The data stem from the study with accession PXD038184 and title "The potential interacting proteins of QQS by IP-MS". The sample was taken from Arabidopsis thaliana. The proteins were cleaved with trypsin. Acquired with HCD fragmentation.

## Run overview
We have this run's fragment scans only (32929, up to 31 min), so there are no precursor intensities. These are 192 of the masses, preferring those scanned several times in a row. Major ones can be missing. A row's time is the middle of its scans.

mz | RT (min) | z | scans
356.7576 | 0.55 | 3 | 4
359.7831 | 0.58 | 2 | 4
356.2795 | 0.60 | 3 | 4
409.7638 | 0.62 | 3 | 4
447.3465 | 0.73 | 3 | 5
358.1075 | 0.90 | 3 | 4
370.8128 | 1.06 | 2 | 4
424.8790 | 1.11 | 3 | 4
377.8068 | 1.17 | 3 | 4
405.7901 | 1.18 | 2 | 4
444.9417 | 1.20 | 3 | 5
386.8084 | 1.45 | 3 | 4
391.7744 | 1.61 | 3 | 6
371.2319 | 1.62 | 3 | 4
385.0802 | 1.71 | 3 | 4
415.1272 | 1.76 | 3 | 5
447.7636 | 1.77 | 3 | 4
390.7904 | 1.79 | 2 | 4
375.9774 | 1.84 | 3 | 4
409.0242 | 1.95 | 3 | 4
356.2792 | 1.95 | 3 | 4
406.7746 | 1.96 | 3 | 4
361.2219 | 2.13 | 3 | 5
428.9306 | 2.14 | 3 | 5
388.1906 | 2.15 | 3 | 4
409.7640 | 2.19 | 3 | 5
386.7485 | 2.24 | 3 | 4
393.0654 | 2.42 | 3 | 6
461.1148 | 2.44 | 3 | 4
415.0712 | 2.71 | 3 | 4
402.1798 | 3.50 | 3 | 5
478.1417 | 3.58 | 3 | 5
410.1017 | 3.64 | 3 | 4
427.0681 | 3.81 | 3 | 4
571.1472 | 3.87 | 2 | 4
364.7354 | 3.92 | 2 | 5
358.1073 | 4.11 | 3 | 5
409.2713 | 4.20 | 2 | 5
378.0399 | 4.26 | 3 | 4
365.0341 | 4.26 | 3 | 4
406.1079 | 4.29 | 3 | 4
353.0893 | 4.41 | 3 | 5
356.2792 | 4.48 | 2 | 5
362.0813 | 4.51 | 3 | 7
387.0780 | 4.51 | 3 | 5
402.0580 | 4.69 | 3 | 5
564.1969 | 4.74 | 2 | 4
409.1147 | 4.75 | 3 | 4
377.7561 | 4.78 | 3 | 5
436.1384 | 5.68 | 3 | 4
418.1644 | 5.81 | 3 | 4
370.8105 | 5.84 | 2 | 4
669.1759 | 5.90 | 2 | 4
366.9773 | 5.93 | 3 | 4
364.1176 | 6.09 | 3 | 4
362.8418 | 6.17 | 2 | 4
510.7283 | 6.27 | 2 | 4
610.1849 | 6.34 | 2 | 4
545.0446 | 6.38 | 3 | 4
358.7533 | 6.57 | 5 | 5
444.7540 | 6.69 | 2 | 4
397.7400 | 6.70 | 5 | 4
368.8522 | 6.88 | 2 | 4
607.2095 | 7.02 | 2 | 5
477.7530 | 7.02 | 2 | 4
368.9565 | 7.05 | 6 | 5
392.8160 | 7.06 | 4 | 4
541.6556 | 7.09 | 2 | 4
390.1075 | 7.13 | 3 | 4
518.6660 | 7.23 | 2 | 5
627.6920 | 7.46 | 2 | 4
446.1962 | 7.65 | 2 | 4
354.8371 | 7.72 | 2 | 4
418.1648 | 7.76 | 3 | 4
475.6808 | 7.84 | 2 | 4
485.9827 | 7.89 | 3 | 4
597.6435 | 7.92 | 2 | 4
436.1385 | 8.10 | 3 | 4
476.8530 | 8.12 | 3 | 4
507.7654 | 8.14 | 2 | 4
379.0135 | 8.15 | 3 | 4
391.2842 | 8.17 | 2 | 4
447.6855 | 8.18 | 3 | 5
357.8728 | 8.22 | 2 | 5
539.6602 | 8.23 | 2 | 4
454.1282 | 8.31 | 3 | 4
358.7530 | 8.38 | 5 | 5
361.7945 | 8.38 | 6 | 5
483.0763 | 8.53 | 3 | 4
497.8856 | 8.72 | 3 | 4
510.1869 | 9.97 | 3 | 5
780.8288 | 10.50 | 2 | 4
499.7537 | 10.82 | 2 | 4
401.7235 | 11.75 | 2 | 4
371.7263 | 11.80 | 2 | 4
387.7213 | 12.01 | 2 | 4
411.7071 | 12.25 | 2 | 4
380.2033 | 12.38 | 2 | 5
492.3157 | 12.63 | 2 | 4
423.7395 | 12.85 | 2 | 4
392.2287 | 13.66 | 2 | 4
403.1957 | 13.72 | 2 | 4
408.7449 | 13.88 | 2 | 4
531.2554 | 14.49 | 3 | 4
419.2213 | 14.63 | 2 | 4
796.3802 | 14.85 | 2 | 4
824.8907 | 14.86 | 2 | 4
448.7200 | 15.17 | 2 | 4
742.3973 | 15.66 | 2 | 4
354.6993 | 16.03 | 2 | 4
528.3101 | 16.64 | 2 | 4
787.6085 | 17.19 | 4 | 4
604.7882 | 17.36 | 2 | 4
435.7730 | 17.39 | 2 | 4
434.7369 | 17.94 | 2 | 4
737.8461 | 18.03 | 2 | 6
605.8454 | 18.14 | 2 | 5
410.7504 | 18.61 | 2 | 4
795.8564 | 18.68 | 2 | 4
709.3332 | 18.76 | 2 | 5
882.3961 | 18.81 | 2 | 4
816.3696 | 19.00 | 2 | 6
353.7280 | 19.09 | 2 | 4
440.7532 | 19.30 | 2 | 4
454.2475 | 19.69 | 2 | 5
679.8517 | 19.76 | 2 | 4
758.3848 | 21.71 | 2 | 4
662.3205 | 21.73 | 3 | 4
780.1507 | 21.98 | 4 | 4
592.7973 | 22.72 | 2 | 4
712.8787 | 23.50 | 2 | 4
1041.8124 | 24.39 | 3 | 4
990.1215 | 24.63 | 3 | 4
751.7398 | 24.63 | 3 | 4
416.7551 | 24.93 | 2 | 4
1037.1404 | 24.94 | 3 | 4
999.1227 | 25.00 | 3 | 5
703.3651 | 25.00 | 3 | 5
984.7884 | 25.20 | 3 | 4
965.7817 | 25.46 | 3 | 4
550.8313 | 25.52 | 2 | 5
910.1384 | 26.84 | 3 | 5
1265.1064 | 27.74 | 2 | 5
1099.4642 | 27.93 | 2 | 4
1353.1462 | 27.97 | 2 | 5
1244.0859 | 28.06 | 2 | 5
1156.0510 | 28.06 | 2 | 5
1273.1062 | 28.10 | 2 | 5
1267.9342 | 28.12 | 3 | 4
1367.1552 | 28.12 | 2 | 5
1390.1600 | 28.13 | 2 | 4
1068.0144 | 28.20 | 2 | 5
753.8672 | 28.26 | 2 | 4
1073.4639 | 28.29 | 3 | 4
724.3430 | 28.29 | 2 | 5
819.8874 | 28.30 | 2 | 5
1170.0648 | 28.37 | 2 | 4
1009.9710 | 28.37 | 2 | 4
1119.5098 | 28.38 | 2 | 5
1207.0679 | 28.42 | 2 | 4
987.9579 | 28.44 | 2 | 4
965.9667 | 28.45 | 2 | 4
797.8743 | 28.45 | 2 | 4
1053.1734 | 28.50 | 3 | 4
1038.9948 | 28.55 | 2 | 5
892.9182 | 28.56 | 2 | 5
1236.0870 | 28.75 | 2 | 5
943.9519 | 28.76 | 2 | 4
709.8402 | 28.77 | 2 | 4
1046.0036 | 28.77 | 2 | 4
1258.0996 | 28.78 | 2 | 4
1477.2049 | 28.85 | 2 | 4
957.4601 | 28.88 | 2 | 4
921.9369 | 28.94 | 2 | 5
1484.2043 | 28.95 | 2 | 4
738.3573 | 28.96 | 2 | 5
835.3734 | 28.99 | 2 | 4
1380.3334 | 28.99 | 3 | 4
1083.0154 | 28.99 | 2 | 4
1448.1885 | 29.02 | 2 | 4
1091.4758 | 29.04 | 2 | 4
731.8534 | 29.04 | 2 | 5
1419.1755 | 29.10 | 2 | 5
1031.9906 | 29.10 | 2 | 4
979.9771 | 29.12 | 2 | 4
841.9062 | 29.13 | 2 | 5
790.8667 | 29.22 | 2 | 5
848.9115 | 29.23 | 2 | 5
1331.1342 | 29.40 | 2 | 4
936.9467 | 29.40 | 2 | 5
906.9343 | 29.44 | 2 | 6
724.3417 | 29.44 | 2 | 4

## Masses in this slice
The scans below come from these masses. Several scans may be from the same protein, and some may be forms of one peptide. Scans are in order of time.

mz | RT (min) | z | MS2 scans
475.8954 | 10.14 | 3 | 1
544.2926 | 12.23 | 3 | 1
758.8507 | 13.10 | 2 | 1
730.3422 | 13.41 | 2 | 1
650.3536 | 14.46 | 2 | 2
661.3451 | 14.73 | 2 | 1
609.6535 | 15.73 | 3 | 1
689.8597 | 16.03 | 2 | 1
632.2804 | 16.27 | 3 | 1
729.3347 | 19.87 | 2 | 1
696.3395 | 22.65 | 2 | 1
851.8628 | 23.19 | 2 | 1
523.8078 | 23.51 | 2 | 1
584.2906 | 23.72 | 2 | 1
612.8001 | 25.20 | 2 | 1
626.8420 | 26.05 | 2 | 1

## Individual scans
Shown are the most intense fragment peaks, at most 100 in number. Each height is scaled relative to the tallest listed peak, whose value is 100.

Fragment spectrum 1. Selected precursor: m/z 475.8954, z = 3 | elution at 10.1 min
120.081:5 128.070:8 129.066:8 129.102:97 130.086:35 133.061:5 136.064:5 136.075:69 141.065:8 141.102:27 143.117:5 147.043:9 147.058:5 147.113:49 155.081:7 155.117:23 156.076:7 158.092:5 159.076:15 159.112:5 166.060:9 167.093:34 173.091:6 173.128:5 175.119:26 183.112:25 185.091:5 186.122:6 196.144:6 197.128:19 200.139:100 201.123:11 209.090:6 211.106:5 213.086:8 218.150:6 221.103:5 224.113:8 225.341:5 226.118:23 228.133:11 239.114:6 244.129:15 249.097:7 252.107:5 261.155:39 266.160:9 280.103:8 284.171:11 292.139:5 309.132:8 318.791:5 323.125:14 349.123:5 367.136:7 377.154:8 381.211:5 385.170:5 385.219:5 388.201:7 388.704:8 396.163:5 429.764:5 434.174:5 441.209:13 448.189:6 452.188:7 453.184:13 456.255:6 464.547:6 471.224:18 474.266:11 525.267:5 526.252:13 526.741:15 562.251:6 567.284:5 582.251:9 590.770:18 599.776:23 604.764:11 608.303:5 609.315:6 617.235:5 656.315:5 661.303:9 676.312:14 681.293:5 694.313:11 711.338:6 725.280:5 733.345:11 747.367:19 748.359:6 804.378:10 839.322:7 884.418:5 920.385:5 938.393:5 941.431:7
Peptide matches:
  NIEQH(cam)ASDNVNK, 55%
  NIEQHASD(cam)NVNK, 15%
Protein: Ras-related protein RABE1c (RABE1C, P28186) (or a close relative), if the peptide is right
Assignments for the leading candidate:
129.102 → y(1)-H2O
130.086 → y(1)-NH3
147.113 → y(1)
200.139 → a(2)
211.106 → b(2)-NH3
228.133 → b(2)
244.129 → y(2)-NH3
261.155 → y(2)
434.174 → int EQH(cam)-H2O
452.188 → int EQH(cam)
456.255 → y(4)-H2O
471.224 → y(8)++
474.266 → y(4)
526.252 → y(9)-H2O++
526.741 → y(9)-NH3++
590.770 → y(10)-H2O++
599.776 → y(10)++
656.315 → y(11)++
661.303 → b(5)-H2O
747.367 → y(7)

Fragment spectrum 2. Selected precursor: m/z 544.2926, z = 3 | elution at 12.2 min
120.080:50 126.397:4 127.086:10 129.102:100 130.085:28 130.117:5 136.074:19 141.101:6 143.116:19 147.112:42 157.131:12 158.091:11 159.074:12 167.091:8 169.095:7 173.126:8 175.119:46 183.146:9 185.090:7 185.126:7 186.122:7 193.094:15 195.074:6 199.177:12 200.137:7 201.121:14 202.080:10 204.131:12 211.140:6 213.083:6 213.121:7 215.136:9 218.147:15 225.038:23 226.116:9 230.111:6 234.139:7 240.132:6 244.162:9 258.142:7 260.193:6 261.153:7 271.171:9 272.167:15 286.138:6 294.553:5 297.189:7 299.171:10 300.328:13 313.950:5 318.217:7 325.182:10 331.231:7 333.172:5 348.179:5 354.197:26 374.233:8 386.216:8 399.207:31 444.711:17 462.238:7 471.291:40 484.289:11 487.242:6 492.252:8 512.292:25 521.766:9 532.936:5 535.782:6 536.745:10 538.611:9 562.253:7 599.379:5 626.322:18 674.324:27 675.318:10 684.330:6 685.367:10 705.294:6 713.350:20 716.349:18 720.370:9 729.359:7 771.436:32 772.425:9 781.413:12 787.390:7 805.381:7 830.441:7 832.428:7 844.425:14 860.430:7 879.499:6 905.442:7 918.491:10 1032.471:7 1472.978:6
Peptide matches:
  (cam)-RGQINSFGDKPGGLK, 60%
Protein: Elongation factor G, chloroplastic (CPEFG, Q9SI75), if the peptide is right
Assignments:
120.080 → imm F
129.102 → y(1)-H2O
130.085 → y(1)-NH3
147.112 → y(1)
260.193 → y(2)
325.182 → int PGGL
348.179 → b(6)-H2O++
374.233 → y(4)
386.216 → y(8)++
399.207 → b(3)
471.291 → y(5)
512.292 → b(4)
538.611 → precursor-NH3+++
599.379 → y(6)
626.322 → b(5)
685.367 → a(6)
713.350 → b(6)
771.436 → y(8)
832.428 → a(7)
860.430 → b(7)
918.491 → y(9)
1032.471 → b(9)

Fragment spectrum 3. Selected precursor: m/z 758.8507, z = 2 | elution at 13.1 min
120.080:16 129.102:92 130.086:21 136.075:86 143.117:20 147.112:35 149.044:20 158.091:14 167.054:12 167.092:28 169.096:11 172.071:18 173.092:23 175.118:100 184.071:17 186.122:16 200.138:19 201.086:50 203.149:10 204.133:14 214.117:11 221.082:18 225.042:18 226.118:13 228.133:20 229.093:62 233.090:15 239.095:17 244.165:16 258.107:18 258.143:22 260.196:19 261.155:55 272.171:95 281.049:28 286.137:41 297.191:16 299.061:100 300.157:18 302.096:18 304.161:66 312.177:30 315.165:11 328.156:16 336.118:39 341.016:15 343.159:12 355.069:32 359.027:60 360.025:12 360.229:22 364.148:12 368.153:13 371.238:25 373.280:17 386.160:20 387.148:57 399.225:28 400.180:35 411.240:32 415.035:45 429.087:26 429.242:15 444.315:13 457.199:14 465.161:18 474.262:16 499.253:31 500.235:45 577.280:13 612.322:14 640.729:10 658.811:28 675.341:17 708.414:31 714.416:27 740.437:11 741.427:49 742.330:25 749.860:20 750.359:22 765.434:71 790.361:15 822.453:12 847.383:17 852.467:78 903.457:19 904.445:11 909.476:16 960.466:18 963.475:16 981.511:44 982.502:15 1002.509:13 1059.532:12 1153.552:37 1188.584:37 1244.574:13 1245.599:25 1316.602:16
Peptide matches:
  AEYD(cam)ESGPSIVHR, 90%
Protein: Actin-11 (ACT11, P53496) (or a close relative)
Assignments:
136.075 → imm Y
158.091 → y(1)-NH3
173.092 → a(2)
175.118 → y(1)
201.086 → b(2)
312.177 → y(2)
364.148 → b(3)
411.240 → y(3)
465.161 → int EYD(cam)
577.280 → y(10)++
658.811 → y(11)++
708.414 → y(6)
749.860 → precursor-H2O++
750.359 → precursor-H2O++ 13C
765.434 → y(7)
852.467 → y(8)
981.511 → y(9)
1153.552 → y(10)
1316.602 → y(11)

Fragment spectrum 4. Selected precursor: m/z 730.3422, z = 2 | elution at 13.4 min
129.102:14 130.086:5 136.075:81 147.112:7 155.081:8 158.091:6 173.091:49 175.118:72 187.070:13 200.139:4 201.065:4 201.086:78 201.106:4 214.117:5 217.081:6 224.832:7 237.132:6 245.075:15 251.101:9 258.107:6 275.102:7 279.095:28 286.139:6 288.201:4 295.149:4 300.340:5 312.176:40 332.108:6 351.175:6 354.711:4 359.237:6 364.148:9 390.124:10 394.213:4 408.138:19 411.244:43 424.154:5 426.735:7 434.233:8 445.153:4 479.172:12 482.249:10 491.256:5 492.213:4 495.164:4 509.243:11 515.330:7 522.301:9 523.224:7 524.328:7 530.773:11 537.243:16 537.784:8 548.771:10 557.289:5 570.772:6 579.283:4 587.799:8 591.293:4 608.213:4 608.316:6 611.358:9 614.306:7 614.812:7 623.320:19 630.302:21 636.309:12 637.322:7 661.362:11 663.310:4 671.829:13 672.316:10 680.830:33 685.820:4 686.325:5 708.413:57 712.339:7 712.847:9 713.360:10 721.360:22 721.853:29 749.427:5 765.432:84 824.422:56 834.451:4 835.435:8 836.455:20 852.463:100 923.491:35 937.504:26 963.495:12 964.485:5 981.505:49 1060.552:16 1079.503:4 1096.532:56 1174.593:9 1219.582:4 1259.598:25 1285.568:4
Against scan 3, the neutral mass is about 57.02 Da lighter. Shared peaks include that scan's b(3), y(1), y(2), y(3), y(6), y(7), y(8) and y(9). Moved by the same mass, divided by the ion's charge: scan 3's y(10) to 1096.532, y(10)++ to 548.771, y(11) to 1259.598, y(11)++ to 630.302.
Peptide matches:
  AEYDESGPSIVHR, 99%
Protein: Actin-11 (ACT11, P53496) (or a close relative)
Assignments:
136.075 → imm Y
155.081 → int GP
158.091 → y(1)-NH3
173.091 → a(2)
175.118 → y(1)
201.086 → b(2)
217.081 → int ES
237.132 → int VH
245.075 → int DE
251.101 → int YD-CO
279.095 → int YD
295.149 → y(2)-NH3
312.176 → y(2)
332.108 → int DES
354.711 → y(6)++
364.148 → b(3)
394.213 → y(3)-NH3
408.138 → int EYD
411.244 → y(3)
426.735 → y(8)++
479.172 → b(4)
482.249 → y(9)-H2O++
491.256 → y(9)++
524.328 → y(4)
548.771 → y(10)++
608.213 → b(5)
611.358 → y(5)
630.302 → y(11)++
685.820 → y(12)-H2O++
686.325 → y(12)-H2O++ 13C
708.413 → y(6)
765.432 → y(7)
834.451 → y(8)-H2O
835.435 → y(8)-NH3
852.463 → y(8)
963.495 → y(9)-H2O
964.485 → y(9)-NH3
981.505 → y(9)
1079.503 → y(10)-NH3
1096.532 → y(10)
1259.598 → y(11)
1285.568 → b(12)

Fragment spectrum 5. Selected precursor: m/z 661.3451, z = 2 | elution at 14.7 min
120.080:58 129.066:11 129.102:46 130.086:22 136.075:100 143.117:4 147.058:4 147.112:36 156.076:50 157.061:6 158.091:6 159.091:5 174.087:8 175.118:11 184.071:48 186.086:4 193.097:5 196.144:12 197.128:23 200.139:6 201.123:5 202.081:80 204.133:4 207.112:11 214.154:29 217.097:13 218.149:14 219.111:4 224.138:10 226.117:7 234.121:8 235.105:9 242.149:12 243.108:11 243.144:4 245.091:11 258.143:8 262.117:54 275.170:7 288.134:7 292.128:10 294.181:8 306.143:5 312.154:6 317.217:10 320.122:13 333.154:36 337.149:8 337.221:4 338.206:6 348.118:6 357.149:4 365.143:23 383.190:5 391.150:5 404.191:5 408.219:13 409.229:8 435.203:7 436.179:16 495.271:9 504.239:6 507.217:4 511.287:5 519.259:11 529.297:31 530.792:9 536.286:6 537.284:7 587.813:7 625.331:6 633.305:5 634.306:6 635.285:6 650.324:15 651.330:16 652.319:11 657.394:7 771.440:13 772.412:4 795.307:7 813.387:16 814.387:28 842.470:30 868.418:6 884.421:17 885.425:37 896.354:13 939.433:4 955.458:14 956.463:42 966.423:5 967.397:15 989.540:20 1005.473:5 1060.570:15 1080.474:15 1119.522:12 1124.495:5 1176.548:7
Peptide matches:
  FNAFANKPDVAK, 99%
Protein: Beta-glucosidase 20 (BGLU20, Q84WV2)
Assignments:
120.080 → imm F
129.102 → y(1)-H2O
130.086 → y(1)-NH3
147.112 → y(1)
200.139 → y(2)-H2O
201.123 → y(2)-NH3
218.149 → y(2)
234.121 → a(2)
245.091 → b(2)-NH3
262.117 → b(2)
312.154 → int PDV
317.217 → y(3)
333.154 → b(3)
383.190 → int PDVA
404.191 → int NAFA
495.271 → y(9)++
511.287 → y(5)-H2O
529.297 → y(5)
530.792 → y(10)++
587.813 → y(11)++
657.394 → y(6)
771.440 → y(7)
842.470 → y(8)
989.540 → y(9)
1005.473 → b(9)
1060.570 → y(10)

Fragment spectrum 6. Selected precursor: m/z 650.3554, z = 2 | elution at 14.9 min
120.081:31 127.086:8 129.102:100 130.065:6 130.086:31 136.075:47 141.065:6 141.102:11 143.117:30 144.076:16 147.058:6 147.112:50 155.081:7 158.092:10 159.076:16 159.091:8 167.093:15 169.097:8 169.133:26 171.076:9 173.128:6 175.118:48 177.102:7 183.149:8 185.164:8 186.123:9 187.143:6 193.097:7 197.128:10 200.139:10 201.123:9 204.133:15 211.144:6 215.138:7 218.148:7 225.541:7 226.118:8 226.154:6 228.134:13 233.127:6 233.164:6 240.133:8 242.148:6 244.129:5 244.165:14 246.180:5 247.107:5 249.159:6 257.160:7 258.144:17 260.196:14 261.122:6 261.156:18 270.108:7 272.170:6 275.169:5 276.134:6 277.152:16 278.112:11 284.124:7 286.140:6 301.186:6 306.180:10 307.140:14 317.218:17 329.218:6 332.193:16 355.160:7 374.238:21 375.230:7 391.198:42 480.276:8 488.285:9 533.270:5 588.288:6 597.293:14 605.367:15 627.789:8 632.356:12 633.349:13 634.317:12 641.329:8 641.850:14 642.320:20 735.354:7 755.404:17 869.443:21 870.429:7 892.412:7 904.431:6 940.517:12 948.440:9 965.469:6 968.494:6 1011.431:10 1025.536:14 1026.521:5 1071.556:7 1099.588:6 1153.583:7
Peptide matches:
  RAD(cam)ELINVGQK, 25%
  RADE(cam)LINVGQK, 25%
  (cam)-RADELINVGQK, 20%
Protein: Eukaryotic translation initiation factor 3 subunit A (TIF3A1, Q9LD55), if the peptide is right
Assignments for the leading candidate:
129.102 → y(1)-H2O
130.086 → y(1)-NH3
147.112 → y(1)
257.160 → y(2)-H2O
258.144 → y(2)-NH3
275.169 → y(2)
332.193 → y(3)
642.320 → b(5)
755.404 → b(6)
869.443 → b(7)
1025.536 → b(9)
1153.583 → b(10)

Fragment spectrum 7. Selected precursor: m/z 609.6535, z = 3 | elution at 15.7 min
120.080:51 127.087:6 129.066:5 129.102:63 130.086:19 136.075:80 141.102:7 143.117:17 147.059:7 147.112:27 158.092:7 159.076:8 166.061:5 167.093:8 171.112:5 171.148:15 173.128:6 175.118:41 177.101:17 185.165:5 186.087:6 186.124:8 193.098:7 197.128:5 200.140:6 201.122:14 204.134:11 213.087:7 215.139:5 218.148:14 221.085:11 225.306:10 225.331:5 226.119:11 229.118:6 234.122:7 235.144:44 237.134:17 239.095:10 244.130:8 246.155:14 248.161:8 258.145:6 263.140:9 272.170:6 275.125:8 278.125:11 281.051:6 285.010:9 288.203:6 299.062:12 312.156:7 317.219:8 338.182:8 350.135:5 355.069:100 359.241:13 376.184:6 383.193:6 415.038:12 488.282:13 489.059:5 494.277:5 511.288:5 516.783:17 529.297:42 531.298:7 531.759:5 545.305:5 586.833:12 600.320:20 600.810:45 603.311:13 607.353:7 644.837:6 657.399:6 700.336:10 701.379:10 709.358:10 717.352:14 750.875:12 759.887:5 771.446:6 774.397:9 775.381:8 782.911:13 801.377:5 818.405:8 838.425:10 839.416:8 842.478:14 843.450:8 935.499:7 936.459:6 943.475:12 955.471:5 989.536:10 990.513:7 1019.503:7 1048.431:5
Relative to scan 5, the neutral mass is about 505.26 Da heavier. The peaks in common include that scan's y(1), y(2), y(3), y(5), y(6), y(7), y(8) and y(9). Moved by the same mass: that scan's b(3) to 838.425 (b(7) here).
Peptide matches:
  YVDKFNAFANKPDVAK, 99%
Protein: Beta-glucosidase 20 (BGLU20, Q84WV2)
Assignments:
120.080 → imm F
129.102 → y(1)-H2O
130.086 → y(1)-NH3
136.075 → imm Y
147.112 → y(1)
200.140 → y(2)-H2O
201.122 → y(2)-NH3
218.148 → y(2)
235.144 → a(2)
263.140 → b(2)
312.156 → int PDV
317.219 → y(3)
383.193 → int PDVA
511.288 → y(5)-H2O
529.297 → y(5)
657.399 → y(6)
771.446 → y(7)
774.397 → y(14)-NH3++
782.911 → y(14)++
838.425 → b(7)
842.478 → y(8)
989.536 → y(9)

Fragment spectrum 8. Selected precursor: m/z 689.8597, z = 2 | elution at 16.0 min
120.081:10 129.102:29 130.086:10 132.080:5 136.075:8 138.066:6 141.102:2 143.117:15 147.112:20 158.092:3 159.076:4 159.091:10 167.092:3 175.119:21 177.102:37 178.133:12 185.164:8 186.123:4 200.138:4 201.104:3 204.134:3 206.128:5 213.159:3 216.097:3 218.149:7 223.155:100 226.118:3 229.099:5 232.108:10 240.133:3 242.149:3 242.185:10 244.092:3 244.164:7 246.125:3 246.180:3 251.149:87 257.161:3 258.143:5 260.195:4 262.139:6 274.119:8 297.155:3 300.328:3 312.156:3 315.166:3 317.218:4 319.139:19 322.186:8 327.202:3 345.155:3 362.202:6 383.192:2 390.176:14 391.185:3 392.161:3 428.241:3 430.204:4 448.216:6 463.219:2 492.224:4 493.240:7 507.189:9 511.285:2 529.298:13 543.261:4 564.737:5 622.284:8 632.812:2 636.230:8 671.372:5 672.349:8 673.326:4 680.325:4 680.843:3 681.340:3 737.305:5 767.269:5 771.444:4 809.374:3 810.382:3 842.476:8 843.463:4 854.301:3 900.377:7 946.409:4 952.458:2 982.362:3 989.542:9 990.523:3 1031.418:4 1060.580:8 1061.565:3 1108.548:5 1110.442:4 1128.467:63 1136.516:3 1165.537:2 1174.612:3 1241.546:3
Against scan 5, this peptide measures about 57.03 Da heavier. The peaks in common include scan 5's y(1), y(2), y(3), y(5), y(7), y(8), y(9) and y(10). Moved by the same mass: scan 5's b(2) to 319.139, b(3) to 390.176.
Peptide matches:
  (cam)-FNAFANKPDVAK, 90%
Protein: Beta-glucosidase 20 (BGLU20, Q84WV2)
Assignments:
120.081 → imm F
129.102 → y(1)-H2O
130.086 → y(1)-NH3
147.112 → y(1)
177.102 → a(1)
200.138 → y(2)-H2O
218.149 → y(2)
312.156 → int PDV
317.218 → y(3)
319.139 → b(2)
383.192 → int PDVA
390.176 → b(3)
511.285 → y(5)-H2O
529.298 → y(5)
680.843 → precursor-H2O++
681.340 → precursor-NH3++
771.444 → y(7)
842.476 → y(8)
989.542 → y(9)
1060.580 → y(10)
1174.612 → y(11)

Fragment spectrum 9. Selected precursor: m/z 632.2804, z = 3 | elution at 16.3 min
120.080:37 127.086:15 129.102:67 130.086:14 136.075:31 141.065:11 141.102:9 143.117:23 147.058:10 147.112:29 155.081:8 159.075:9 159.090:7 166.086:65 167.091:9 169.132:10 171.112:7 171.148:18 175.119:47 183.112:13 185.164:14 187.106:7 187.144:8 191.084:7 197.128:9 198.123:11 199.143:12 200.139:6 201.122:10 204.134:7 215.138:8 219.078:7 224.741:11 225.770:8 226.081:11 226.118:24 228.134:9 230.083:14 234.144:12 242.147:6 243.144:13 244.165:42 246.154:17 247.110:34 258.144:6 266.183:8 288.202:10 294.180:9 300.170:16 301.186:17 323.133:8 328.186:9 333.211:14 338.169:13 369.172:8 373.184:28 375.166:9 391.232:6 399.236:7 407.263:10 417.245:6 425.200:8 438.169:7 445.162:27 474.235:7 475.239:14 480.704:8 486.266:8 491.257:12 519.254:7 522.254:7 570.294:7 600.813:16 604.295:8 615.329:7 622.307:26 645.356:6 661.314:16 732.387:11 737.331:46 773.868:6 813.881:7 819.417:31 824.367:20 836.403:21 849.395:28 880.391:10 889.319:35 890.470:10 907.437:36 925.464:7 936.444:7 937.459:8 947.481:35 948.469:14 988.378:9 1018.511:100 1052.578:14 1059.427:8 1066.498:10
Peptide matches:
  C(pam)NYHNADVAVDFYHR, 65%
Protein: Beta-glucosidase 20 (BGLU20, Q84WV2), if the peptide is right
Assignments:
120.080 → imm F
136.075 → imm Y
147.058 → a(1)
175.119 → y(1)
369.172 → y(5)++
438.169 → int HNAD
445.162 → b(7)++
475.239 → y(3)
604.295 → y(4)-H2O
622.307 → y(4)
737.331 → y(5)
836.403 → y(6)
889.319 → b(7)
907.437 → y(7)
988.378 → b(8)
1059.427 → b(9)

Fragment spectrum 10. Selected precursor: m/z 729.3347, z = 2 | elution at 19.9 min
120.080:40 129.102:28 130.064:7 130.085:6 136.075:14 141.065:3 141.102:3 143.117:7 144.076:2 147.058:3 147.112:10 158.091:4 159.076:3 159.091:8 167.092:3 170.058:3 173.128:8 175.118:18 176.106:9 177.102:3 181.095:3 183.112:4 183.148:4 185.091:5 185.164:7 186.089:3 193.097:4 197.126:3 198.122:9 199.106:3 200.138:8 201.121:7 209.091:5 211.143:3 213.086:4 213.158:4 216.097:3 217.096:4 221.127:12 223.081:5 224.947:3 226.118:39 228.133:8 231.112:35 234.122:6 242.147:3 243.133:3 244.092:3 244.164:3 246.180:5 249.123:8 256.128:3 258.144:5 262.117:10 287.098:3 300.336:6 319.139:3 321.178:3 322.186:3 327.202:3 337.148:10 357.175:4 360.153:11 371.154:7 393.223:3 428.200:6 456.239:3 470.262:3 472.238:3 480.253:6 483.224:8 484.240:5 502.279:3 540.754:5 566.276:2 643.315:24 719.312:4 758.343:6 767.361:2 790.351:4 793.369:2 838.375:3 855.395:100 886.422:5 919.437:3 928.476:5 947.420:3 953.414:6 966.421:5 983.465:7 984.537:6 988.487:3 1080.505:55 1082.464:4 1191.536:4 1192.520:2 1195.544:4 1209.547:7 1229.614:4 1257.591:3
Peptide matches:
  FTEPQPDYSAFR, 99%
Protein: Bifunctional purple acid phosphatase 26 (PAP26, Q949Y3)
Assignments:
120.080 → imm F
136.075 → imm Y
141.065 → int SA-H2O
158.091 → y(1)-NH3
159.076 → int SA
175.118 → y(1)
185.091 → int PD-CO
198.122 → int PQ-CO
213.086 → int PD
221.127 → a(2)
226.118 → int PQ
231.112 → b(2)-H2O
249.123 → b(2)
322.186 → y(2)
360.153 → b(3)-H2O
393.223 → y(3)
428.200 → y(7)++
480.253 → y(4)
483.224 → y(8)-H2O++
540.754 → y(9)++
643.315 → y(5)
758.343 → y(6)
838.375 → y(7)-NH3
855.395 → y(7)
966.421 → y(8)-NH3
1080.505 → y(9)
1191.536 → y(10)-H2O
1192.520 → y(10)-NH3
1209.547 → y(10)

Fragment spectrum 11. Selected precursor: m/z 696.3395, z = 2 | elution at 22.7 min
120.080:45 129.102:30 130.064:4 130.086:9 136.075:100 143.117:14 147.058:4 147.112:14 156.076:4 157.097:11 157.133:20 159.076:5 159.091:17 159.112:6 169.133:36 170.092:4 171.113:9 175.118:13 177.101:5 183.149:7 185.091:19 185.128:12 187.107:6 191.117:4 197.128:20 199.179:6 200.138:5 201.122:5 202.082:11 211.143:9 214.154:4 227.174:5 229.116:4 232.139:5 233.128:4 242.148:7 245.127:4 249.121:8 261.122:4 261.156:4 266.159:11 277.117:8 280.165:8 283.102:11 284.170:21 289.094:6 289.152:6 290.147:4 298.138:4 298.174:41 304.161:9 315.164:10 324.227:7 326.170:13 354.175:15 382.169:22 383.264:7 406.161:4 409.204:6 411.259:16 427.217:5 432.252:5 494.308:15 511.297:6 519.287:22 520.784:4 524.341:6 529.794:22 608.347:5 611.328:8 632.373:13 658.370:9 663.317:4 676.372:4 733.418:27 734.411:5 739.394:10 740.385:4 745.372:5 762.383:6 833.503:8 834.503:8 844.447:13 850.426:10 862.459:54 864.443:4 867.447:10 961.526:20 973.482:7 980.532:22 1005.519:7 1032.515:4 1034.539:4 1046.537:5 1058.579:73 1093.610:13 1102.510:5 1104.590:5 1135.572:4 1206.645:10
Peptide matches:
  AAFEEWFVQHK, 90%
Protein: Bifunctional purple acid phosphatase 26 (PAP26, Q949Y3)
Assignments:
120.080 → imm F
129.102 → y(1)-H2O
130.086 → y(1)-NH3
147.112 → y(1)
159.091 → imm W
266.159 → y(2)-H2O
284.170 → y(2)
290.147 → b(3)
511.297 → y(4)
658.370 → y(5)
844.447 → y(6)
973.482 → y(7)
1102.510 → y(8)

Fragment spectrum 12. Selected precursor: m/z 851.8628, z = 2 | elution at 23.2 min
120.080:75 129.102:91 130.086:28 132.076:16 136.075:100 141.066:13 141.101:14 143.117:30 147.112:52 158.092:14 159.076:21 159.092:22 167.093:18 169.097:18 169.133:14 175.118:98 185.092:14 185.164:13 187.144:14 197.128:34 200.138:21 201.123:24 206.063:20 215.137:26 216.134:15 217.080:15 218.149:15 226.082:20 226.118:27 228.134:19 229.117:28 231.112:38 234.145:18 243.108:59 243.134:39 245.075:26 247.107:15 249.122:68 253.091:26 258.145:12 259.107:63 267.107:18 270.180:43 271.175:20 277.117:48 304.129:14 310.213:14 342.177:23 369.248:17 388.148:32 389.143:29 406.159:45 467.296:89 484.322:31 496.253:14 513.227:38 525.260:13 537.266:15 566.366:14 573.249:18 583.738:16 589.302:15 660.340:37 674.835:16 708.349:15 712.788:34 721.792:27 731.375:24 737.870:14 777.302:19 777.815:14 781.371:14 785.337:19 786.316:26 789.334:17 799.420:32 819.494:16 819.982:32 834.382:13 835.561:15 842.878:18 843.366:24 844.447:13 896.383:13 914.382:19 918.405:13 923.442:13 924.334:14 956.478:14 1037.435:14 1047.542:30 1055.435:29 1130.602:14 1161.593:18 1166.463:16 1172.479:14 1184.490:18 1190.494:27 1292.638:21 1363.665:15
Peptide matches:
  EFEIEHEFEHDEL, 99%
Protein: Beta-glucosidase 20 (BGLU20, Q84WV2)
Assignments:
120.080 → imm F
243.134 → y(2)-H2O
249.122 → a(2)
259.107 → b(2)-H2O
277.117 → b(2)
388.148 → b(3)-H2O
406.159 → b(3)
513.227 → y(4)
583.738 → y(9)-H2O++
712.788 → b(11)-H2O++
721.792 → b(11)++
777.302 → b(12)-H2O++
785.337 → b(6)
786.316 → b(12)++
789.334 → y(6)
914.382 → b(7)
1037.435 → y(8)-H2O
1055.435 → y(8)
1166.463 → y(9)-H2O
1172.479 → b(9)-H2O
1190.494 → b(9)

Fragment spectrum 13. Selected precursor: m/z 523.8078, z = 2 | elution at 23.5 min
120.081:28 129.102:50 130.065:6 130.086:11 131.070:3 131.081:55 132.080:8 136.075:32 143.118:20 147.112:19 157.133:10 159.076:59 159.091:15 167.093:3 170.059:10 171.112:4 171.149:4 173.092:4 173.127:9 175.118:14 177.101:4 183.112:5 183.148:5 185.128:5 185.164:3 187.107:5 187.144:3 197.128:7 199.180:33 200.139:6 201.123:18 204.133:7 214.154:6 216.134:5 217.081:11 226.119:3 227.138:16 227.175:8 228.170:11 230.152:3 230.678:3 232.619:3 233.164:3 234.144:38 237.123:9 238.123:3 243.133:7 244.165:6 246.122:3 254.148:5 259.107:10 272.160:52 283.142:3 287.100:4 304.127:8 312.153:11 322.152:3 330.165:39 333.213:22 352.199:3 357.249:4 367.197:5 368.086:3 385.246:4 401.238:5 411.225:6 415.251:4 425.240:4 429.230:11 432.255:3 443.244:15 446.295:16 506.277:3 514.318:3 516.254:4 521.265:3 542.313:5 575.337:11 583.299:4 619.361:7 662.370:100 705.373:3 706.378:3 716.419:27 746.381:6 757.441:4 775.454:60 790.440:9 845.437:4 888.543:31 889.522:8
Peptide matches:
  SALLSELVSK, 99%
Protein: Eukaryotic translation initiation factor 3 subunit A (TIF3A1, Q9LD55)
Assignments:
129.102 → y(1)-H2O
130.086 → y(1)-NH3
131.081 → a(2)
147.112 → y(1)
157.133 → int AL-CO
159.076 → b(2)
173.127 → int LS-CO
183.112 → int LS-H2O
185.128 → int AL
187.107 → int VS
199.180 → int LL-CO
201.123 → int LS
216.134 → y(2)-H2O
217.081 → int SE
227.175 → int LL
234.144 → y(2)
243.133 → int EL
244.165 → a(3)
254.148 → b(3)-H2O
272.160 → b(3)
312.153 → int LSE-H2O
330.165 → int LSE
333.213 → y(3)
357.249 → a(4)
385.246 → b(4)
429.230 → int SELV
446.295 → y(4)
575.337 → y(5)
662.370 → y(6)
757.441 → y(7)-H2O
775.454 → y(7)
888.543 → y(8)

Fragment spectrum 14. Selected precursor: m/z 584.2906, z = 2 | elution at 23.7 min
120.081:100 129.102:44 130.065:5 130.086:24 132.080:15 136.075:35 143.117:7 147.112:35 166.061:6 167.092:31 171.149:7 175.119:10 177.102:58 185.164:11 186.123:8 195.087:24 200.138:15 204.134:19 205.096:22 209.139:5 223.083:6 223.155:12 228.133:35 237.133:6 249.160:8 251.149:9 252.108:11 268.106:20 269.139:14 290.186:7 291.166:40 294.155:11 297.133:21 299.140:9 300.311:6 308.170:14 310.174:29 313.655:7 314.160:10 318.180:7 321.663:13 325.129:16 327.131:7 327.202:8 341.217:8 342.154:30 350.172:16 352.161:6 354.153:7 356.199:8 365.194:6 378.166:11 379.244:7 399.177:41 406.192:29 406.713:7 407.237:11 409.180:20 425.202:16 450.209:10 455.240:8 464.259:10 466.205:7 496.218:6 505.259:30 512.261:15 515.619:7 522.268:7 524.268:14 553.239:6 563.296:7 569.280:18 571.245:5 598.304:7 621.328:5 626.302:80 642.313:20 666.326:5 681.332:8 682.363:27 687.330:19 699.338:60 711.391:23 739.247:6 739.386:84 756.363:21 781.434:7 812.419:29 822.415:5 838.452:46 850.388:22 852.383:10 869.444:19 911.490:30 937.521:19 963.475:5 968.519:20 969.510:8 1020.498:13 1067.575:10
Peptide matches:
  FGLYYVDYK, 98%
Protein: Beta-glucosidase 20 (BGLU20, Q84WV2) (or a close relative)
Assignments:
120.081 → imm F
129.102 → y(1)-H2O
130.086 → y(1)-NH3
136.075 → imm Y
147.112 → y(1)
177.102 → a(2)
205.096 → b(2)
290.186 → a(3)
310.174 → y(2)
318.180 → b(3)
378.166 → int YVD
425.202 → y(3)
524.268 → y(4)
687.330 → y(5)
850.388 → y(6)
963.475 → y(7)
1020.498 → y(8)

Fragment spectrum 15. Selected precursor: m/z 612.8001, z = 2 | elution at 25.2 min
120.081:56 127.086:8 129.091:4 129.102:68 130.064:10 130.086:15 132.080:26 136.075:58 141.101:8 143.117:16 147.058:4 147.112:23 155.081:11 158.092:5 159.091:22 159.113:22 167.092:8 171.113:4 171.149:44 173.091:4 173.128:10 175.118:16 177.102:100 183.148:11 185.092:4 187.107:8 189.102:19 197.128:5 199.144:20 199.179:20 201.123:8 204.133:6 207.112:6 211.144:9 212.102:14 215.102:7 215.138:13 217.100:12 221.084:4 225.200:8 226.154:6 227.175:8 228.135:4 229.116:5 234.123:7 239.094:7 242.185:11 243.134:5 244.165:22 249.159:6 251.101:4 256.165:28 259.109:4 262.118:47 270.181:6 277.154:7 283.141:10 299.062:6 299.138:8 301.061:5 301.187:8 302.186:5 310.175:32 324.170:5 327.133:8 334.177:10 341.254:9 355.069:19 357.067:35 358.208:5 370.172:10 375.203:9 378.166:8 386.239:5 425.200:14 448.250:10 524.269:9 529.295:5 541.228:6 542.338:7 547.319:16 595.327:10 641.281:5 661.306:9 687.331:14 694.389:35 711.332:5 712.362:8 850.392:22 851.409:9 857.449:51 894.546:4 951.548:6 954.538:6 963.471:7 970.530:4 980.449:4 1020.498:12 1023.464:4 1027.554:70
Compared with scan 14, this peptide measures about 57.02 Da heavier. The peaks in common include scan 14's y(1), y(2), y(3), y(4), y(5), y(6), y(7) and y(8). Moved by the same mass: scan 14's b(2) to 262.118, b(3) to 375.203.
Peptide matches:
  (cam)-FGLYYVDYK, 90%
Protein: Beta-glucosidase 20 (BGLU20, Q84WV2) (or a close relative)
Assignments:
120.081 → imm F
129.102 → y(1)-H2O
130.086 → y(1)-NH3
136.075 → imm Y
147.112 → y(1)
177.102 → a(1)
234.123 → a(2)
262.118 → b(2)
310.175 → y(2)
334.177 → int GLY
375.203 → b(3)
378.166 → int YVD
425.200 → y(3)
524.269 → y(4)
541.228 → int YYVD
687.331 → y(5)
850.392 → y(6)
963.471 → y(7)
1020.498 → y(8)

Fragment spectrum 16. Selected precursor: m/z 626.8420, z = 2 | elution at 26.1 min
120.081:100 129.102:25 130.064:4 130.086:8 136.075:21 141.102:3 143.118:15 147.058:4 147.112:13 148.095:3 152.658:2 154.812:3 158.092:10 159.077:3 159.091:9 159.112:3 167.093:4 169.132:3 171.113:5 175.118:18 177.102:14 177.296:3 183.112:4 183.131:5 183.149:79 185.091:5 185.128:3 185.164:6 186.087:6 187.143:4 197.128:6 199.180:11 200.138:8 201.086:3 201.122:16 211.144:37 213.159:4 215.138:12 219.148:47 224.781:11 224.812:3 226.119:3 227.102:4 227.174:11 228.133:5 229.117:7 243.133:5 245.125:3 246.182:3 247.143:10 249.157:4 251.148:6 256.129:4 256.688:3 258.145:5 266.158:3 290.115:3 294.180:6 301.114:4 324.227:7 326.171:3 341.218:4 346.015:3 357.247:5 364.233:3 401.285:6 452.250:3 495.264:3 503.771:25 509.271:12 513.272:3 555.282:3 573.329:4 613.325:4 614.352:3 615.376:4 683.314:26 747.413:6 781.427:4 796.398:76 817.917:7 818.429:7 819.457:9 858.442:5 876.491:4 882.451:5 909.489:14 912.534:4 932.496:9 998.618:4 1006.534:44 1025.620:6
Peptide matches:
  FVPILC(pam)GSAFK, 90%
Protein: Elongation factor G, chloroplastic (CPEFG, Q9SI75)
Assignments:
120.081 → imm F
129.102 → y(1)-H2O
130.086 → y(1)-NH3
147.112 → y(1)
159.077 → int SA
169.132 → int VP-CO
183.149 → int PI-CO
197.128 → int VP
199.180 → int IL-CO
211.144 → int PI
219.148 → a(2)
227.174 → int IL
247.143 → b(2)
294.180 → y(2)
324.227 → int PIL
452.250 → y(4)
503.771 → y(9)++
509.271 → y(5)
683.314 → y(6)
796.398 → y(7)
909.489 → y(8)
1006.534 → y(9)

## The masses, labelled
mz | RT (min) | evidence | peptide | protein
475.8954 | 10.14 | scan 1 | NIEQH(cam)ASDNVNK (uncertain) | RABE1C (or a close relative), if the peptide is right
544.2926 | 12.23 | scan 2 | (cam)-RGQINSFGDKPGGLK (uncertain) | CPEFG, if the peptide is right
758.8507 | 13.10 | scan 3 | AEYD(cam)ESGPSIVHR | ACT11 (or a close relative)
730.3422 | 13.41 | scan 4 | AEYDESGPSIVHR | ACT11 (or a close relative)
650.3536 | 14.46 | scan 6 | RAD(cam)ELINVGQK (only a guess) | TIF3A1, if the peptide is right
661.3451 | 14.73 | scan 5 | FNAFANKPDVAK | BGLU20
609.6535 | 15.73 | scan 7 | YVDKFNAFANKPDVAK | BGLU20
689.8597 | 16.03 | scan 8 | (cam)-FNAFANKPDVAK | BGLU20
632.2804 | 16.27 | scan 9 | C(pam)NYHNADVAVDFYHR (uncertain) | BGLU20, if the peptide is right
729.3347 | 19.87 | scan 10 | FTEPQPDYSAFR | PAP26
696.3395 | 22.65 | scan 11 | AAFEEWFVQHK | PAP26
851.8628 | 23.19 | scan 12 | EFEIEHEFEHDEL | BGLU20
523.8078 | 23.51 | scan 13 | SALLSELVSK | TIF3A1
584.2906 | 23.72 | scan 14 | FGLYYVDYK | BGLU20 (or a close relative)
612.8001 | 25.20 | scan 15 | (cam)-FGLYYVDYK | BGLU20 (or a close relative)
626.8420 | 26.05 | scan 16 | FVPILC(pam)GSAFK | CPEFG

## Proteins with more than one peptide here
- Scans 5, 7, 8, 12, 14 and 15: 4 peptides of Beta-glucosidase 20 (BGLU20, Q84WV2). These scans cover residues 381-396, 491-499 and 523-535 of its 535 residues. 1 of the peptides could also come from a close relative. Scan 9 may belong here too.
- Scans 10 and 11: 2 peptides of Bifunctional purple acid phosphatase 26 (PAP26, Q949Y3). These scans cover residues 331-341 and 398-409 of its 475 residues.